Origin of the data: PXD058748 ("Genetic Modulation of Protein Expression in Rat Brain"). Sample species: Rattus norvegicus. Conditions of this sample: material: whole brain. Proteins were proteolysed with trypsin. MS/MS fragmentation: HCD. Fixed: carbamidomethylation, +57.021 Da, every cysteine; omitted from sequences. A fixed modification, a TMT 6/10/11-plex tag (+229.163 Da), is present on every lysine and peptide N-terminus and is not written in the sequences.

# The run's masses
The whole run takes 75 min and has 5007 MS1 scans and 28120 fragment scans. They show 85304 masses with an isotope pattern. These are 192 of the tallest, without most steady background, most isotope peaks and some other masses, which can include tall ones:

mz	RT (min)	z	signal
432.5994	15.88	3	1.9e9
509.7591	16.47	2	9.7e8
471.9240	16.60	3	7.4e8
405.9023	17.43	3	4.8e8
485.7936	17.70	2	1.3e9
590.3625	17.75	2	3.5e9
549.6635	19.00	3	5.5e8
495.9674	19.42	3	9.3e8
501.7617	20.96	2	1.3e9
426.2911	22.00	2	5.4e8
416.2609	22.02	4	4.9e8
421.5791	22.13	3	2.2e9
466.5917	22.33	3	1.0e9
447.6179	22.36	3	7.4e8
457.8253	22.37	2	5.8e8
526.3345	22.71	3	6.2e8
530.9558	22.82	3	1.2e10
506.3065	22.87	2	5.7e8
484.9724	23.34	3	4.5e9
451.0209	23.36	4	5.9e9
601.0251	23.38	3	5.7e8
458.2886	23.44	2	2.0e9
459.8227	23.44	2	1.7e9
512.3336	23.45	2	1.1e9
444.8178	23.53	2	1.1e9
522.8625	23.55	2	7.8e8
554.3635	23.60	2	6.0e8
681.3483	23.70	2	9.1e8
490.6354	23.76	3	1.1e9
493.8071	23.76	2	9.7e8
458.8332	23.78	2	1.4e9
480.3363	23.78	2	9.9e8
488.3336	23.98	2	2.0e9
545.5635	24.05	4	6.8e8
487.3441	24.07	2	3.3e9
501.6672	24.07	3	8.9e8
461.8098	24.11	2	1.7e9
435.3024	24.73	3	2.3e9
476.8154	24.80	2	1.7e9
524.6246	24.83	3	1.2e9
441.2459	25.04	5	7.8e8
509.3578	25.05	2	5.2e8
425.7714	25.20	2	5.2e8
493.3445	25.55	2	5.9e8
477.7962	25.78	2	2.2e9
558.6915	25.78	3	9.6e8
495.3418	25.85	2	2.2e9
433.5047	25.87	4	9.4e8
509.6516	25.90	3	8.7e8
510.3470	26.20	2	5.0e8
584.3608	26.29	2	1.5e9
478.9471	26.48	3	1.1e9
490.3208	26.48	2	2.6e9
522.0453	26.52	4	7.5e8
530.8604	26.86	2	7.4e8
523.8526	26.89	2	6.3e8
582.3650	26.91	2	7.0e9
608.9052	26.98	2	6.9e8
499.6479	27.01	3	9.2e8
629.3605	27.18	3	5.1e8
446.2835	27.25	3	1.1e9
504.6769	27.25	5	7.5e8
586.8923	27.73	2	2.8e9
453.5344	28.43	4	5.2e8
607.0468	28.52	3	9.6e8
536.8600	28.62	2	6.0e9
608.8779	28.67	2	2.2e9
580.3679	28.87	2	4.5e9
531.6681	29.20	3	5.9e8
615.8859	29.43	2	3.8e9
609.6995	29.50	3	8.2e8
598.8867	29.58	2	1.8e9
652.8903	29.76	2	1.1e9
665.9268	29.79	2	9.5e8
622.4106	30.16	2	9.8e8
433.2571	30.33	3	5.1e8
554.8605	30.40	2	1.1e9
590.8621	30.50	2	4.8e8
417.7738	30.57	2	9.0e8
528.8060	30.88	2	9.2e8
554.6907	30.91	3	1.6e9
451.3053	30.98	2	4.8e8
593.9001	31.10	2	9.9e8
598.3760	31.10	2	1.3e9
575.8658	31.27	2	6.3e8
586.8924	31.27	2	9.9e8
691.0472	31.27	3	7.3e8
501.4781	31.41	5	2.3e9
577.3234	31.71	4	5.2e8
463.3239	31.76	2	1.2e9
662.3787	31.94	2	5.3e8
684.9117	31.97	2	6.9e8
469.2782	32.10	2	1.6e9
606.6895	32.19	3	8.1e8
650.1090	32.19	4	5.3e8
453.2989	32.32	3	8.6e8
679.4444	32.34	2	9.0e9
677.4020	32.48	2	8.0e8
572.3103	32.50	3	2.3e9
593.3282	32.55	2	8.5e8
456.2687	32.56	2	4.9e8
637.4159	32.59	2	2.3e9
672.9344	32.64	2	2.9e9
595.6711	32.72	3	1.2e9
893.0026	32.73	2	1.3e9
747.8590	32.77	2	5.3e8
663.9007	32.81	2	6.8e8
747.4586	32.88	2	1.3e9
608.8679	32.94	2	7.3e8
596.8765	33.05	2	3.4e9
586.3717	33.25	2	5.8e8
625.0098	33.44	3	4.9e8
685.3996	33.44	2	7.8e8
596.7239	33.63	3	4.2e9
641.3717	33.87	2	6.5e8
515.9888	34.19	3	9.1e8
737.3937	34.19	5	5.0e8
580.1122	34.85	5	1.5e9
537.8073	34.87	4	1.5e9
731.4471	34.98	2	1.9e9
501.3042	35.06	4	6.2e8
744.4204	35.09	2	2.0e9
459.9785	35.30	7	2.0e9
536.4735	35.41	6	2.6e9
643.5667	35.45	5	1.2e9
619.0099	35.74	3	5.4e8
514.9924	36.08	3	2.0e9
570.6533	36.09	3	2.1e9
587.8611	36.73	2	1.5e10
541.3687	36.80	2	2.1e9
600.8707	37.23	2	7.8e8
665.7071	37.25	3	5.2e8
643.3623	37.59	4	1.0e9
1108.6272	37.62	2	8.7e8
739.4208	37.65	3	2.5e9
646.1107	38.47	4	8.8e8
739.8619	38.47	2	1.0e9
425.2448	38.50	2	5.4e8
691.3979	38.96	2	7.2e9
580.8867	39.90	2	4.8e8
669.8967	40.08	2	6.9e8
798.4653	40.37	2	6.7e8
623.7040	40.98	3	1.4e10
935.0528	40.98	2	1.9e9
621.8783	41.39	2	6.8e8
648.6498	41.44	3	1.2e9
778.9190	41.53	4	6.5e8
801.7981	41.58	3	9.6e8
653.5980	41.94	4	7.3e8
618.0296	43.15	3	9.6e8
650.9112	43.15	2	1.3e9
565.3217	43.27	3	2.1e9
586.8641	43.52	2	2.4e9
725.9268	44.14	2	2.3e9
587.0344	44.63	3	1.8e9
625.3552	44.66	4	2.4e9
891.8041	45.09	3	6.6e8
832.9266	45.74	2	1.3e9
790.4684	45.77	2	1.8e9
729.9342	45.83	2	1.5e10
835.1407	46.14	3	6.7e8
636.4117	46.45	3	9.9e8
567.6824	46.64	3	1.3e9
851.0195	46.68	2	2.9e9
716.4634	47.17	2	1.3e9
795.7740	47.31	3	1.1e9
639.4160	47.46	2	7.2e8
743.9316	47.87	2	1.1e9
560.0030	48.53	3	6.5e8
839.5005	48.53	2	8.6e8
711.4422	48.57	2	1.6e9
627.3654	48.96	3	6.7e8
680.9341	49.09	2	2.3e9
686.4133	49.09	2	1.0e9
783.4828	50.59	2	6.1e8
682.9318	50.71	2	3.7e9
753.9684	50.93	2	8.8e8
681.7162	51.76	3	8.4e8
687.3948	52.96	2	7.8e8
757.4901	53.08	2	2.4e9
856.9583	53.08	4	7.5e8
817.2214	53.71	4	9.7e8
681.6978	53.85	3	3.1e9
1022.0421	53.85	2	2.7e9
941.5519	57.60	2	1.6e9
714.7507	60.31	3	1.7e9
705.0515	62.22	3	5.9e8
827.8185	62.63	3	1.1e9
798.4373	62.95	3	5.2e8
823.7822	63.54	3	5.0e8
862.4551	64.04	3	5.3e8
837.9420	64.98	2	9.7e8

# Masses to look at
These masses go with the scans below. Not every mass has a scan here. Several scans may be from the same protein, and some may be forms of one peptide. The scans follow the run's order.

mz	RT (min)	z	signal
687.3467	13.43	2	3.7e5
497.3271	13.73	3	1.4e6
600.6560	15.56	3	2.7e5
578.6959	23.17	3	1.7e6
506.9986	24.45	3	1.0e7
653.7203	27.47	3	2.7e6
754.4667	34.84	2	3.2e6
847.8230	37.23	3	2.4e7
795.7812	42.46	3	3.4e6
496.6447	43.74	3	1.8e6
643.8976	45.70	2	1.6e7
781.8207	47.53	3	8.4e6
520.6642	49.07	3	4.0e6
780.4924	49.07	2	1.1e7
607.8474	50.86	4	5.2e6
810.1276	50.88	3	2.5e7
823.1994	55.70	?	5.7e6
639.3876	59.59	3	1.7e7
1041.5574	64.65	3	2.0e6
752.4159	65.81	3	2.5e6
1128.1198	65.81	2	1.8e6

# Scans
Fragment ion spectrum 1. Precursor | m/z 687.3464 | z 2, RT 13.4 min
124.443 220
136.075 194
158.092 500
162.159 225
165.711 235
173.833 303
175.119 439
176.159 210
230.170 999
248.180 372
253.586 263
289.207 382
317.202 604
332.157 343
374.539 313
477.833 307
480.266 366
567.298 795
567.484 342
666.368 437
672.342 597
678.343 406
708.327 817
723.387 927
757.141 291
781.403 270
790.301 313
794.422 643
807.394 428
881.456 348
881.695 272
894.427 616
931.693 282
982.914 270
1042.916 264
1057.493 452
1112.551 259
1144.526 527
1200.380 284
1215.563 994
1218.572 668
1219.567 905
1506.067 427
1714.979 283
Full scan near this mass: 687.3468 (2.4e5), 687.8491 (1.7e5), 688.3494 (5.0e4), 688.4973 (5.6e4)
Likeliest peptide: SYSVGASGSSSR
Estimated confidence: 99%
Could also be: none
Annotated peaks:
ion	m/z
imm(Y)	136.075
y1-NH3	158.092
y1	175.119
tag ion	230.170
a1	289.207
b1	317.202
y3-NH3	332.157
b2	480.266
b3	567.298
b4	666.368
parent-H2O^2	678.343
y8	708.327
b5	723.387
b6	794.422
y9	807.394
b7	881.456
y10	894.427
y11	1057.493
b10	1112.551

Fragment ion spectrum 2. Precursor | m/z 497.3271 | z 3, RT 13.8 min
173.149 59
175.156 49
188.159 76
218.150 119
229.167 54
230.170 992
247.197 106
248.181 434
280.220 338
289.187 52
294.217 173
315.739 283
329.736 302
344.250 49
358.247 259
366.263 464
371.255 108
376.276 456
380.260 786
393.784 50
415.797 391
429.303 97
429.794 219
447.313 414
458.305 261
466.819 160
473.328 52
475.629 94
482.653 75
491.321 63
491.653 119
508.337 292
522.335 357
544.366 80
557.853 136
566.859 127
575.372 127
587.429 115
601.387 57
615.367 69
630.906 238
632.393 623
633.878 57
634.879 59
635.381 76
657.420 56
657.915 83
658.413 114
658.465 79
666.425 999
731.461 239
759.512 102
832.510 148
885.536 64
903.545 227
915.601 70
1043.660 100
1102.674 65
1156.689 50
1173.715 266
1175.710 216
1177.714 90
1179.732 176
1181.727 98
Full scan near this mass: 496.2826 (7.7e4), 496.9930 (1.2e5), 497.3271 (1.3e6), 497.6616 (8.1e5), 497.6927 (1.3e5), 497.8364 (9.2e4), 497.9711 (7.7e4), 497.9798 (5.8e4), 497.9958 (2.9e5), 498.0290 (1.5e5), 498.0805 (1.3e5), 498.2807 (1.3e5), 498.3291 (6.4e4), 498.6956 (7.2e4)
Likeliest peptide: KATVGQAK
Estimated confidence: 99%
Could also be: none
Annotated peaks:
ion	m/z
tag ion	230.170
b1^2	294.217
b2^2	329.736
b3-H2O^2	371.255
y1	376.276
b3^2	380.260
y2-H2O	429.303
b4^2	429.794
y2	447.313
b5^2	458.305
parent-H2O^3	491.321
parent-NH3^3	491.653
b6^2	522.335
b7^2	557.853
y3	575.372
b1	587.429
y4-NH3	615.367
y4	632.393
b2	658.465
y5	731.461
b3	759.512
y6	832.510
y7-H2O	885.536
y7	903.545
b5	915.601
b6	1043.660

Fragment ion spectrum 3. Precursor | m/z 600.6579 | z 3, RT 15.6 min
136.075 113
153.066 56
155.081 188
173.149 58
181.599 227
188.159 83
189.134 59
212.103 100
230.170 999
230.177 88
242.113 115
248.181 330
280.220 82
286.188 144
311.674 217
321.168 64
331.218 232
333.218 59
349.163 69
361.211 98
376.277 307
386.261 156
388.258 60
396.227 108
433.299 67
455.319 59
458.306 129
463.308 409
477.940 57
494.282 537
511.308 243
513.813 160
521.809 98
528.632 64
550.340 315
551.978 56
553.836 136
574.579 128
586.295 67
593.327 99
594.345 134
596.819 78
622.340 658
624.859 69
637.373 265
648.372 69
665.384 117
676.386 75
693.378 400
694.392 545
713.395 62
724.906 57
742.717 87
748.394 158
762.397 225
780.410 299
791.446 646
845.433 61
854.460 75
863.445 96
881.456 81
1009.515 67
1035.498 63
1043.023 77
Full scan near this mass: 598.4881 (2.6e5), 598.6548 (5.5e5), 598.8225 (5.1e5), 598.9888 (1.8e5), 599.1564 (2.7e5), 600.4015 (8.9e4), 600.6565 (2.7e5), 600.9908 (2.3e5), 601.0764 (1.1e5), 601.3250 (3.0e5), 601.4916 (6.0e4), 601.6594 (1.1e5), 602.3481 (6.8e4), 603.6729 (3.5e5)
Likeliest peptide: TYQASTQPGSSSK
Estimated confidence: 99%
Could also be: none
Annotated peaks:
ion	m/z
imm(Y)	136.075
internal PG	155.081
tag ion	230.170
internal PGS	242.113
b1	331.218
y1	376.277
y6^2	396.227
y2	463.308
b2	494.282
y3	550.340
a3	594.345
b3	622.340
y4	637.373
a4	665.384
y5-H2O	676.386
b4	693.378
y5	694.392
b5-H2O	762.397
b5	780.410
y6	791.446
b6-H2O	863.445
b6	881.456
b7	1009.515

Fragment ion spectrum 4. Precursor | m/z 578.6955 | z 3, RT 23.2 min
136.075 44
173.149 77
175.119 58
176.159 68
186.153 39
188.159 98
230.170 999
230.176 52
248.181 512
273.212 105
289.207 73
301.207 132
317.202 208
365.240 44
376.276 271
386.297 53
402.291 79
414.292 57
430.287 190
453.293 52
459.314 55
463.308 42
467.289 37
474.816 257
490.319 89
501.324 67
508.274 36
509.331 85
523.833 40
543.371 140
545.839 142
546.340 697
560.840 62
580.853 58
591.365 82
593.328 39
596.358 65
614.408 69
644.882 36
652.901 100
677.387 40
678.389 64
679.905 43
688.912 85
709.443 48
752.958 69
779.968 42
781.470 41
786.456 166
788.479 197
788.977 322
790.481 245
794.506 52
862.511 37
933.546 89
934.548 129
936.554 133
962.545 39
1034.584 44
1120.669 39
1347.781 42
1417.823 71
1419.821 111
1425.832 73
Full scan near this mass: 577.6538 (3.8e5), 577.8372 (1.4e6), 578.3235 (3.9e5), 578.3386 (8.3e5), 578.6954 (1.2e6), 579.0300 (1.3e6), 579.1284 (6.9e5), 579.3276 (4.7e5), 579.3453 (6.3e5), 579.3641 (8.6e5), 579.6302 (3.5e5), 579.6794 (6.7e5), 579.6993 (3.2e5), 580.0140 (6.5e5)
Likeliest peptide: SILAGDKTNK
Estimated confidence: 99%
Could also be: none
Annotated peaks:
ion	m/z
tag ion	230.170
a1	289.207
b1	317.202
y1	376.276
a2	402.291
b2	430.287
y4^2	474.816
y2	490.319
b3	543.371
y6^2	560.840
y3	591.365
y7^2	596.358
b4	614.408
y8^2	652.901
b9^2	679.905
y9^2	709.443
b6	786.456
y6	1120.669

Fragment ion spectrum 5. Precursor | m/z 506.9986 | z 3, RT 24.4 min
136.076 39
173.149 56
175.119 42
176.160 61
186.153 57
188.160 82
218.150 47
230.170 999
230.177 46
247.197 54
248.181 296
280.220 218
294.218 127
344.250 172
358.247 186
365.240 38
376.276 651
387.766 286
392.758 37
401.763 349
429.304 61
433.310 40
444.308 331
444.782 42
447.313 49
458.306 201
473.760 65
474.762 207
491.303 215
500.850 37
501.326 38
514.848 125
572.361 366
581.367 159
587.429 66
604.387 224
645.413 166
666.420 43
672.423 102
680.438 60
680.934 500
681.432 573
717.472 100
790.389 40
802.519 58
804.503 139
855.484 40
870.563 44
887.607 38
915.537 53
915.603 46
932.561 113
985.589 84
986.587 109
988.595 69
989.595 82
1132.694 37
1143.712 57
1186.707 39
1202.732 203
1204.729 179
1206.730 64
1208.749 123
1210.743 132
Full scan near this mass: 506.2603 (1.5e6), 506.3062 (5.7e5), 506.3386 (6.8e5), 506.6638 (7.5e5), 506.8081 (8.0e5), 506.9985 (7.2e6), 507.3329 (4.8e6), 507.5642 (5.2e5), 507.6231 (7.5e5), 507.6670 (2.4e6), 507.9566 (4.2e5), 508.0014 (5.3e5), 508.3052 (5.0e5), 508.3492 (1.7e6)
Likeliest peptide: KQSLLDK
Estimated confidence: 99%
Could also be: none
Annotated peaks:
ion	m/z
tag ion	230.170
b1^2	294.218
b2^2	358.247
y1	376.276
b3-H2O^2	392.758
b3^2	401.763
b4^2	458.306
y2	491.303
parent-NH3^3	501.326
b5^2	514.848
b6^2	572.361
b1	587.429
y3	604.387
y4	717.472
b3	802.519
y5	804.503
a4	887.607
y6-NH3	915.537
b4	915.603
y6	932.561
b6	1143.712

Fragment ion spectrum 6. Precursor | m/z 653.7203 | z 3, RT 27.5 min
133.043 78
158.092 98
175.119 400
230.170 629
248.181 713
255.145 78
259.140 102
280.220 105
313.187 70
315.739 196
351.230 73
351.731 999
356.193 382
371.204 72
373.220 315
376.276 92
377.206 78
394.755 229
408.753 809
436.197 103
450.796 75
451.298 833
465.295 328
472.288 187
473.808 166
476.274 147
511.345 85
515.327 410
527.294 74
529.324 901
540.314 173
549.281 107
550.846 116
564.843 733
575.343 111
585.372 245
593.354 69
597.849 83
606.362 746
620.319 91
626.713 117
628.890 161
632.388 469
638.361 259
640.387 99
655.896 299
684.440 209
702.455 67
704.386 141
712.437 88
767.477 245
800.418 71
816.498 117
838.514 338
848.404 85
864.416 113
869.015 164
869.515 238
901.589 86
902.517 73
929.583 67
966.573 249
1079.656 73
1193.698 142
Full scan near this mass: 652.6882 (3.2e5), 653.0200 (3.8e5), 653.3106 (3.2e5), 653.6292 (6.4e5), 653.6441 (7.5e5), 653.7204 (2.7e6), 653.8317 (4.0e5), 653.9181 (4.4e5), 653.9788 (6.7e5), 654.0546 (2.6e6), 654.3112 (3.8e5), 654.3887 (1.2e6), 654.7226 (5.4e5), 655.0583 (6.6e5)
Likeliest peptide: KDNIQAM(ox)VIVPTR
Estimated confidence: 99%
Could also be: none
Annotated peaks:
ion	m/z
y1-NH3	158.092
y1	175.119
tag ion	230.170
y2-NH3	259.140
internal IQA	313.187
b2^2	351.731
y3-NH3	356.193
y3	373.220
b3^2	408.753
b4^2	465.295
y4	472.288
b5^2	529.324
b6^2	564.843
y5	585.372
parent-CH4SO^3	632.388
b7^2	638.361
y6	684.440
b2	702.455
y7-CH4SO	767.477
b3	816.498
y8-CH4SO	838.514
a4	901.589
y8	902.517
b4	929.583
y9-CH4SO	966.573
y10-CH4SO	1079.656
y11-CH4SO	1193.698
Another precursor seems to contribute: M(ox)VVECVM(ox)NNAICTR (3+, m/z 653.31): y3 436.197, b2 476.274, y4 549.281, b3 575.343, y5 620.319, b4 704.386, y7 848.404, b5 864.416

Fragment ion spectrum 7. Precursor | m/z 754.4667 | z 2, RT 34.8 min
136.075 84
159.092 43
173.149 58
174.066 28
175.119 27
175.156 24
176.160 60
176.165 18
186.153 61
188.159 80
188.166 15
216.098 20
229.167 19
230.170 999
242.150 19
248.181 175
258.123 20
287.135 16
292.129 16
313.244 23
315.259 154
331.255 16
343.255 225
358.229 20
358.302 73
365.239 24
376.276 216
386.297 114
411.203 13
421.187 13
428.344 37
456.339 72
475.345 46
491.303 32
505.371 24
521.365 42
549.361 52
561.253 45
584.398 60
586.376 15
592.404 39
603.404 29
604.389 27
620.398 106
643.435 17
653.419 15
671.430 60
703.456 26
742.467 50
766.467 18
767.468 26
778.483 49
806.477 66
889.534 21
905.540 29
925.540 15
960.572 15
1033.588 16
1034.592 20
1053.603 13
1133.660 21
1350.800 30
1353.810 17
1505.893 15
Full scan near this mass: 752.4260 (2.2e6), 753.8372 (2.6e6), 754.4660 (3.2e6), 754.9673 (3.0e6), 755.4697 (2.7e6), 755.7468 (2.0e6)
Likeliest peptide: LIQSAYQVK
Estimated confidence: 99%
Could also be: none
Annotated peaks:
ion	m/z
imm(Y)	136.075
tag ion	230.170
internal QSA	287.135
a1	315.259
b1	343.255
y1	376.276
a2	428.344
b2	456.339
y2	475.345
b3	584.398
y3-NH3	586.376
y3	603.404
a4	643.435
b4-H2O	653.419
b4	671.430
b5	742.467
y4	766.467
b7	1033.588
y7-H2O	1034.592

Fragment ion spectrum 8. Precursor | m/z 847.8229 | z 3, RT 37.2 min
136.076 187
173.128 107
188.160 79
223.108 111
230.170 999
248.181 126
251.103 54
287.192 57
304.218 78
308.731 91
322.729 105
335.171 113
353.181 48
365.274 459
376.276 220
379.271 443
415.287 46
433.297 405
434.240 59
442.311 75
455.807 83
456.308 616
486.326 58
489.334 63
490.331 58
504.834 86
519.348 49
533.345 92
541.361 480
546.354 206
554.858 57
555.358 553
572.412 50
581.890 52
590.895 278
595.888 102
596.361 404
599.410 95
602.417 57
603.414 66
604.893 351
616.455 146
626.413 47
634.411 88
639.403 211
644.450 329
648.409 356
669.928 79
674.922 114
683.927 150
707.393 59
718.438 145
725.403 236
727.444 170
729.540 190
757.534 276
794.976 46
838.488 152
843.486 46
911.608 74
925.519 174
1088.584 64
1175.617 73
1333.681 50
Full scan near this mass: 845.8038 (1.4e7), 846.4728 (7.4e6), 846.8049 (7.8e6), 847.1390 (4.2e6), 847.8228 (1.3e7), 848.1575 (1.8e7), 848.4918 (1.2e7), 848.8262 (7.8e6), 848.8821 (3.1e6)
Likeliest peptide: GKLPGPTVSASYSLEYGK
Estimated confidence: 99%
Could also be: none
Annotated peaks:
ion	m/z
imm(Y)	136.076
internal SY-CO	223.108
tag ion	230.170
internal SY	251.103
b1	287.192
b2^2	322.729
internal PGPT	353.181
y1	376.276
b3^2	379.271
y2-H2O	415.287
y2	433.297
b5^2	456.308
b6^2	504.834
b7-H2O^2	546.354
b7^2	555.358
b8-H2O^2	595.888
y3	596.361
b8^2	604.893
a2	616.455
b9-H2O^2	639.403
b2	644.450
b9^2	648.409
b10-H2O^2	674.922
b10^2	683.927
y4-H2O	707.393
b11-H2O^2	718.438
y4	725.403
b11^2	727.444
a3	729.540
b3	757.534
y5	838.488
b13-H2O^2	843.486
b5	911.608
y6	925.519
y7	1088.584
y8	1175.617
y10	1333.681

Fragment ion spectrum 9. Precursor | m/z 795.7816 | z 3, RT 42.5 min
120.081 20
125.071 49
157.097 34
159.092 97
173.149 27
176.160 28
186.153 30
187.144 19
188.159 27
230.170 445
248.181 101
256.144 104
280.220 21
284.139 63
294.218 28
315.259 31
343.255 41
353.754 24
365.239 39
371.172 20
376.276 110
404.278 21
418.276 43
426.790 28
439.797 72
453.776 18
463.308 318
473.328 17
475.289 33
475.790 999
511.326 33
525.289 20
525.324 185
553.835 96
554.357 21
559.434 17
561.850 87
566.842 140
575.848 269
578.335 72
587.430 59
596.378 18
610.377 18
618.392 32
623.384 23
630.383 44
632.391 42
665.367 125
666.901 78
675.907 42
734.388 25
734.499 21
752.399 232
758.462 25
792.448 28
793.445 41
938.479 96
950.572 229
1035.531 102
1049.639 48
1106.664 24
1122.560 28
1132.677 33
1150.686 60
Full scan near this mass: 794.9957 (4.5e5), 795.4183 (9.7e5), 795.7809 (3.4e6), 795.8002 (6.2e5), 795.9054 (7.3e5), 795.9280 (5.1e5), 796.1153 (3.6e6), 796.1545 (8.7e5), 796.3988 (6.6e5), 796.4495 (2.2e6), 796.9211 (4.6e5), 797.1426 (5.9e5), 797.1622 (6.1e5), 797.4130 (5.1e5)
Likeliest peptide: KFTDVTLSPWSSDSK
Estimated confidence: 99%
Could also be: none
Annotated peaks:
ion	m/z
imm(F)	120.081
imm(W)	159.092
tag ion	230.170
internal PW-CO	256.144
internal PW	284.139
b1^2	294.218
internal SPW	371.172
y1	376.276
b3^2	418.276
y2	463.308
b4^2	475.790
b5^2	525.324
a1	559.434
b6-H2O^2	566.842
b6^2	575.848
y3	578.335
b1	587.430
b7-H2O^2	623.384
b7^2	632.391
y4	665.367
b8-H2O^2	666.901
b8^2	675.907
y5-H2O	734.388
b2	734.499
y5	752.399
y6	938.479
b4	950.572
y7	1035.531
b5	1049.639
y8	1122.560
b6-H2O	1132.677
b6	1150.686

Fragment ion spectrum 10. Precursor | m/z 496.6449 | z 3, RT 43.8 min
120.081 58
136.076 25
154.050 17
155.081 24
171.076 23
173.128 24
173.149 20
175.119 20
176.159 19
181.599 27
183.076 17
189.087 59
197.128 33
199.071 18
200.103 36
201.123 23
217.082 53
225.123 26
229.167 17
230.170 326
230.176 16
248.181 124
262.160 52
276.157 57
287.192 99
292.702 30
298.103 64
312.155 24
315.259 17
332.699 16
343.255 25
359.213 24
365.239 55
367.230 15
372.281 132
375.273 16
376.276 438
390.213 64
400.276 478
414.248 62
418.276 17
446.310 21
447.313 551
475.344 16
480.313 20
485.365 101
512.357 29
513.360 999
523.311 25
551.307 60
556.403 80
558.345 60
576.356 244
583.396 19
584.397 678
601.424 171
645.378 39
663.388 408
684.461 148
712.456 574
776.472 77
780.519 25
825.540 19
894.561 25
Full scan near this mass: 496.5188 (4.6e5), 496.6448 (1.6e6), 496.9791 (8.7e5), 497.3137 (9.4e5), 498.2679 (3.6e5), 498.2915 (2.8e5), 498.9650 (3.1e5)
Likeliest peptide: GLLAQLSEAK
Estimated confidence: 99%
Could also be: none
Annotated peaks:
ion	m/z
internal LS-CO	173.128
internal SE-CO	189.087
internal SE-H2O	199.071
internal AQ	200.103
internal LS	201.123
internal SE	217.082
tag ion	230.170
b1	287.192
a2	372.281
y1	376.276
b2	400.276
y2	447.313
a3	485.365
b3	513.360
a4	556.403
y3-H2O	558.345
y3	576.356
b4	584.397
y4-H2O	645.378
y4	663.388
a5	684.461
b5	712.456
y5	776.472
b6	825.540
b7-H2O	894.561

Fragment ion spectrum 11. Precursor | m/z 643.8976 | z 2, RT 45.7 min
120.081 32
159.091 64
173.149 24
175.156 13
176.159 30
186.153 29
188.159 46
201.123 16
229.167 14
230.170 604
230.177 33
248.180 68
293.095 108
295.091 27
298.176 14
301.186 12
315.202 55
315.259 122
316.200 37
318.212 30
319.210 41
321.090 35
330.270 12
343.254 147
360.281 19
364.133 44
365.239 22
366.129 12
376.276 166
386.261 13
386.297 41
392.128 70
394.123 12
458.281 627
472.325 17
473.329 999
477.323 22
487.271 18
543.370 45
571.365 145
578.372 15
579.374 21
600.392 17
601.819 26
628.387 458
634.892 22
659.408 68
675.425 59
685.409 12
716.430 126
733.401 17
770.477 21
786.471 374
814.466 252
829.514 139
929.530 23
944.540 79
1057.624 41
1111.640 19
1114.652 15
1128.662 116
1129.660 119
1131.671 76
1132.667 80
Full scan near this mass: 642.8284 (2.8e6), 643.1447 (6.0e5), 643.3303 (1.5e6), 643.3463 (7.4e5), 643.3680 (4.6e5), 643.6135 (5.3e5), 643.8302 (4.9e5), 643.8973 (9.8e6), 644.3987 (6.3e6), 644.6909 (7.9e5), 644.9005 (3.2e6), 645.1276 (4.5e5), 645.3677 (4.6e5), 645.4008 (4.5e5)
Likeliest peptide: LDLGWPK
Estimated confidence: 99%
Could also be: none
Annotated peaks:
ion	m/z
imm(W)	159.091
tag ion	230.170
a1	315.259
b1	343.254
y1	376.276
b2	458.281
y2	473.329
a3	543.370
b3	571.365
a4	600.392
b4	628.387
parent-H2O^2	634.892
y3	659.408
y4	716.430
a5	786.471
b5	814.466
y5	829.514
y6	944.540

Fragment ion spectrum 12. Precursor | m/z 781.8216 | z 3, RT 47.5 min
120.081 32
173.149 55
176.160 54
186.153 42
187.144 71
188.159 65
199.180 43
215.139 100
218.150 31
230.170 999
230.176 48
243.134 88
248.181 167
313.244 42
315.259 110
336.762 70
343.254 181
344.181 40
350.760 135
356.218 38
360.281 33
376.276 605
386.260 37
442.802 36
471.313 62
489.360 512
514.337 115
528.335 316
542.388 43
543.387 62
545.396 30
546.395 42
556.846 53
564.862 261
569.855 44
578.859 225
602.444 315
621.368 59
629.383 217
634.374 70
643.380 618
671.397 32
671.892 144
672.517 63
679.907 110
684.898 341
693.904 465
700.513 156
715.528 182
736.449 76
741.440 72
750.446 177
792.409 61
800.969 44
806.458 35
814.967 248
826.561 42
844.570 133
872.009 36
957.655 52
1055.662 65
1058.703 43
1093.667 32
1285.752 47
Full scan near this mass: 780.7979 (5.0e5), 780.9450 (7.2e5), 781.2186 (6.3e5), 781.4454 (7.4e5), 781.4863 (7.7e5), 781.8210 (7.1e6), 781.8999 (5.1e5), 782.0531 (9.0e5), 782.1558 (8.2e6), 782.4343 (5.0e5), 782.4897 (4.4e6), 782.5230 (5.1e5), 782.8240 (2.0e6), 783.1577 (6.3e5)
Likeliest peptide: IKPSGNTETLELLLK
Estimated confidence: 99%
Could also be: none
Annotated peaks:
ion	m/z
internal TL-CO	187.144
internal TL	215.139
tag ion	230.170
internal LE	243.134
a1	315.259
b1	343.254
internal ETL	344.181
b2^2	350.760
internal LEL	356.218
y1	376.276
b4^2	442.802
b5^2	471.313
y2	489.360
b6^2	528.335
b7-H2O^2	569.855
b7^2	578.859
y3	602.444
b8-H2O^2	634.374
b8^2	643.380
a2	672.517
b9-H2O^2	684.898
b9^2	693.904
b2	700.513
y4	715.528
b10-H2O^2	741.440
b10^2	750.446
b11-NH3^2	806.458
b11^2	814.967
y5-H2O	826.561
y5	844.570
y6	957.655
b6	1055.662
y7	1058.703
b8	1285.752

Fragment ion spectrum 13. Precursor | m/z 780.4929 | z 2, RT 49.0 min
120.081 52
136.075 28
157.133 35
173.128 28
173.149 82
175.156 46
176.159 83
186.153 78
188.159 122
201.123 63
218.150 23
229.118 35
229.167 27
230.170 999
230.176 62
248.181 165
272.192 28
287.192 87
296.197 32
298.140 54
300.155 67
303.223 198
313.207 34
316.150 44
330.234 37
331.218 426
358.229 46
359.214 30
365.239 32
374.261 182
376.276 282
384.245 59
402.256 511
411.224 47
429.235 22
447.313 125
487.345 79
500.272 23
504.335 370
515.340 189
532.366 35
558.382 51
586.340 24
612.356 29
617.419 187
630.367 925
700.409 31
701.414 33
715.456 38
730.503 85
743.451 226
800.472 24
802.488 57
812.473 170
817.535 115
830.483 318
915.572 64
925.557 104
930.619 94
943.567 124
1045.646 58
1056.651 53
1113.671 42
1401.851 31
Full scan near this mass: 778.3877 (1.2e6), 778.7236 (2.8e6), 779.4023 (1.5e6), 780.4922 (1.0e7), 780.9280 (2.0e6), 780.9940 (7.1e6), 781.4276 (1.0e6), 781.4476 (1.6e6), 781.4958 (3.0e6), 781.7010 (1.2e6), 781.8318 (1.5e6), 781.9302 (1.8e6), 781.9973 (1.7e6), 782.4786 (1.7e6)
Likeliest peptide: TAIDLSLLGAK
Estimated confidence: 99%
Could also be: none
Annotated peaks:
ion	m/z
internal LS-CO	173.128
internal LS	201.123
internal ID	229.118
tag ion	230.170
internal DLS-H2O	298.140
internal AID	300.155
a1	303.223
internal DLS	316.150
b1	331.218
a2	374.261
y1	376.276
b2-H2O	384.245
b2	402.256
internal IDLS	429.235
y2	447.313
a3	487.345
y3	504.335
b3	515.340
b4-H2O	612.356
y4	617.419
b4	630.367
a5	715.456
y5	730.503
b5	743.451
a6	802.488
b6-H2O	812.473
y6	817.535
b6	830.483
a7	915.572
b7-H2O	925.557
y7	930.619
b7	943.567
y8	1045.646
b8	1056.651
b9	1113.671

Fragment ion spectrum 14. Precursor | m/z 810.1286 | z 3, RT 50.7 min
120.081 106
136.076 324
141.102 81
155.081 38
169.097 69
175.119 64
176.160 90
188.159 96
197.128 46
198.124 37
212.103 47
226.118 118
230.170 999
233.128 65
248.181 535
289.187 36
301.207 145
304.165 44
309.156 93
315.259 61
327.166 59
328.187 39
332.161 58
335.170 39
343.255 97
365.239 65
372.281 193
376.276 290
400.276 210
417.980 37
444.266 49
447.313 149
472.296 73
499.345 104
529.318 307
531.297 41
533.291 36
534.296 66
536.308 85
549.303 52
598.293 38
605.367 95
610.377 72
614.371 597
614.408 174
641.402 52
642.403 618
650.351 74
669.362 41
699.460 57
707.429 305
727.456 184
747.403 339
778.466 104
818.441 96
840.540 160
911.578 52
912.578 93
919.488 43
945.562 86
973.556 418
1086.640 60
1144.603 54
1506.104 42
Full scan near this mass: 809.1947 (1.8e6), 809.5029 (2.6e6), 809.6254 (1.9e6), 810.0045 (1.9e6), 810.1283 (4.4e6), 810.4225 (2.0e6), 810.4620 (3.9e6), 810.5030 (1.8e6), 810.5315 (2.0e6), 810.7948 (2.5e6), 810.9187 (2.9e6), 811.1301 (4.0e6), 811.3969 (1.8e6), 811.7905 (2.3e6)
Likeliest peptide: LEGIPAYIVVPQTAPNCK
Estimated confidence: 99%
Could also be: none
Annotated peaks:
ion	m/z
imm(Y)	136.076
tag ion	230.170
internal PQT-H2O	309.156
a1	315.259
internal PQT	327.166
internal PAY	332.161
b1	343.255
y1	376.276
b2	472.296
b3	529.318
y2	536.308
a4	614.408
b4	642.403
y3	650.351
y4	747.403
y5	818.441
y6	919.488
a7	945.562
b7	973.556
b8	1086.640
y8	1144.603

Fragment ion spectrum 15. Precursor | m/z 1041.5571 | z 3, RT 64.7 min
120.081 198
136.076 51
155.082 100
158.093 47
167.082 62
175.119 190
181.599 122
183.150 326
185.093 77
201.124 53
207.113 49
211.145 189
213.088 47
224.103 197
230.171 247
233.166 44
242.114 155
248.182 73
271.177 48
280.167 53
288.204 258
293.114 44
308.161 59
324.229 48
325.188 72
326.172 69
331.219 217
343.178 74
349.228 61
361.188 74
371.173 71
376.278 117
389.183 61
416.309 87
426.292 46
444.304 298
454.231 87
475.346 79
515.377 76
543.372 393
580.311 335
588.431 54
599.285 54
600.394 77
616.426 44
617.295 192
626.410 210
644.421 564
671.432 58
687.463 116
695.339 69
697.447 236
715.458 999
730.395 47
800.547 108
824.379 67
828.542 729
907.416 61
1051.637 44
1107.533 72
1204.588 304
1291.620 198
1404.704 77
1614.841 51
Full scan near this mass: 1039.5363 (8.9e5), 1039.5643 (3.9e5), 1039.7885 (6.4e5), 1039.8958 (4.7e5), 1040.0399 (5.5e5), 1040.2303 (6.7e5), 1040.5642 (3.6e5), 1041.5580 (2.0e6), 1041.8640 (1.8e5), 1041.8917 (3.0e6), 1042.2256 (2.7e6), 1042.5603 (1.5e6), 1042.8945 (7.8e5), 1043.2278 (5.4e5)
Likeliest peptide: TIVTALPGSFLDPLLSPSLM(ox)EDYELR
Estimated confidence: 90%
Could also be: none
Annotated peaks:
ion	m/z
imm(F)	120.081
imm(Y)	136.076
internal PG	155.082
y1-NH3	158.093
internal SP-H2O	167.082
y1	175.119
internal LP-CO	183.150
internal SP	185.093
internal VT	201.124
internal LP	211.145
internal DP	213.088
internal PGS-H2O	224.103
tag ion	230.171
internal PGS	242.114
y2-NH3	271.177
y2	288.204
internal YE	293.114
internal PLL	324.229
internal LDP	326.172
b1	331.219
internal PGSF	389.183
a2	416.309
b2-H2O	426.292
b2	444.304
a3	515.377
b3	543.372
y4	580.311
a4	616.426
internal PGSFLD	617.295
b4-H2O	626.410
b4	644.421
a5	687.463
y5	695.339
b5-H2O	697.447
b5	715.458
a6	800.547
y6	824.379
b6	828.542
y7-CH4SO	907.416
b9-H2O	1051.637
y9-CH4SO	1107.533
y10-CH4SO	1204.588
y11-CH4SO	1291.620
y12-CH4SO	1404.704
y14-CH4SO	1614.841

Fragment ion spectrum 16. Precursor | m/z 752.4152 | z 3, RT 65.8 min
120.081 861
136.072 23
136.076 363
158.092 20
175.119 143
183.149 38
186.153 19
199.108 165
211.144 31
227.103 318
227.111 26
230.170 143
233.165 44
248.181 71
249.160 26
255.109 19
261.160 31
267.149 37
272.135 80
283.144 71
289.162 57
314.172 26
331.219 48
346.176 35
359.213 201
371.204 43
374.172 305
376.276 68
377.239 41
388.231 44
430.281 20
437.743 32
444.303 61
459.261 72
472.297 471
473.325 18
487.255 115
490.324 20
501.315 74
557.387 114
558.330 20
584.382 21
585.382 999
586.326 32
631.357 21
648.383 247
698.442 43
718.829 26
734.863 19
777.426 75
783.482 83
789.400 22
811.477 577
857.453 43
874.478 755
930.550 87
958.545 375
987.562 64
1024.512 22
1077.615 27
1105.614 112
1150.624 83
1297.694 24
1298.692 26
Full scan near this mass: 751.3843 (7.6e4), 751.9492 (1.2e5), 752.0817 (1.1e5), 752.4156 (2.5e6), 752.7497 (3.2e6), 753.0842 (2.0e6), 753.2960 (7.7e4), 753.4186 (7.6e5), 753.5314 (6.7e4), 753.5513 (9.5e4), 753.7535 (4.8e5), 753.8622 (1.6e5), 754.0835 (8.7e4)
Likeliest peptide: ELIPEFFYLPEFLVNR
Estimated confidence: 99%
Could also be: none
Annotated peaks:
ion	m/z
imm(F)	120.081
imm(Y)	136.076
y1-NH3	158.092
y1	175.119
internal IP-CO	183.149
internal PE-CO	199.108
internal IP	211.144
internal PE	227.103
tag ion	230.170
internal FL-CO	233.165
internal FL	261.160
y2-NH3	272.135
y2	289.162
a1	331.219
b1	359.213
y3-NH3	371.204
internal PEF	374.172
y3	388.231
y7^2	437.743
a2	444.303
b2	472.297
internal IPEF	487.255
y4	501.315
a3	557.387
b3	585.382
internal PEFLV	586.326
y5-NH3	631.357
y5	648.383
y6	777.426
a5	783.482
b5	811.477
y7-NH3	857.453
y7	874.478
a6	930.550
b6	958.545
y8	987.562
a7	1077.615
b7	1105.614
y9	1150.624
y10	1297.694
y10+i	1298.692

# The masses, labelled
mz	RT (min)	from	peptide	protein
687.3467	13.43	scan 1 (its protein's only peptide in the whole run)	SYSVGASGSSSR	Cpsf7 (rests on one peptide)
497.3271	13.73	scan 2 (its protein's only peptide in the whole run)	KATVGQAK	Akap5 (rests on one peptide)
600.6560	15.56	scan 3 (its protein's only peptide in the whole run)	TYQASTQPGSSSK	Cdkl5 (rests on one peptide)
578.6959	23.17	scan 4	SILAGDKTNK	Pak1
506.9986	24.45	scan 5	KQSLLDK	Mical3
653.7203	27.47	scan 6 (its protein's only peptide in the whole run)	KDNIQAM(ox)VIVPTR	Ddx6 (rests on one peptide)
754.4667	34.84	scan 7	LIQSAYQVK	Evi5
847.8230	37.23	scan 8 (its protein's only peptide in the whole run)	GKLPGPTVSASYSLEYGK	Aprt (rests on one peptide)
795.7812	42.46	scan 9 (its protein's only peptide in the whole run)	KFTDVTLSPWSSDSK	Gramd1a (rests on one peptide)
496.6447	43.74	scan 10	GLLAQLSEAK	Evi5
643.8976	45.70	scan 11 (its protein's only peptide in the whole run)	LDLGWPK	Nhlrc3 (rests on one peptide)
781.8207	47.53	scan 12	IKPSGNTETLELLLK	Mtpap
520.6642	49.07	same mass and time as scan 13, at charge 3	TAIDLSLLGAK	Mical3
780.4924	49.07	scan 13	TAIDLSLLGAK	Mical3
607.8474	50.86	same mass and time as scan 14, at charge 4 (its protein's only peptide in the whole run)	LEGIPAYIVVPQTAPNCK	Srr (rests on one peptide)
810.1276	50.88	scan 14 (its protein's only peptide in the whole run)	LEGIPAYIVVPQTAPNCK	Srr (rests on one peptide)
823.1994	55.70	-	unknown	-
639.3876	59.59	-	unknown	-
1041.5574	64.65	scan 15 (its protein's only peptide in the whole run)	TIVTALPGSFLDPLLSPSLM(ox)EDYELR	Efr3a (rests on one peptide)
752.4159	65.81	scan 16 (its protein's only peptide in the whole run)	ELIPEFFYLPEFLVNR	Lyst (rests on one peptide)
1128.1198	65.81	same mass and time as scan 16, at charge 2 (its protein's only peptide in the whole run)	ELIPEFFYLPEFLVNR	Lyst (rests on one peptide)

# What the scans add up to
- Scans 5 and 13: 2 peptides of F-actin monooxygenase (Mical3, A0ABK0L0V3). These scans cover residues 101-111 and 305-311 of its 2163 residues.
- Scans 7 and 10: 2 peptides of Ecotropic viral integration site 5 (Evi5, A0A8I5ZM01). These scans cover residues 422-430 and 712-721 of its 897 residues.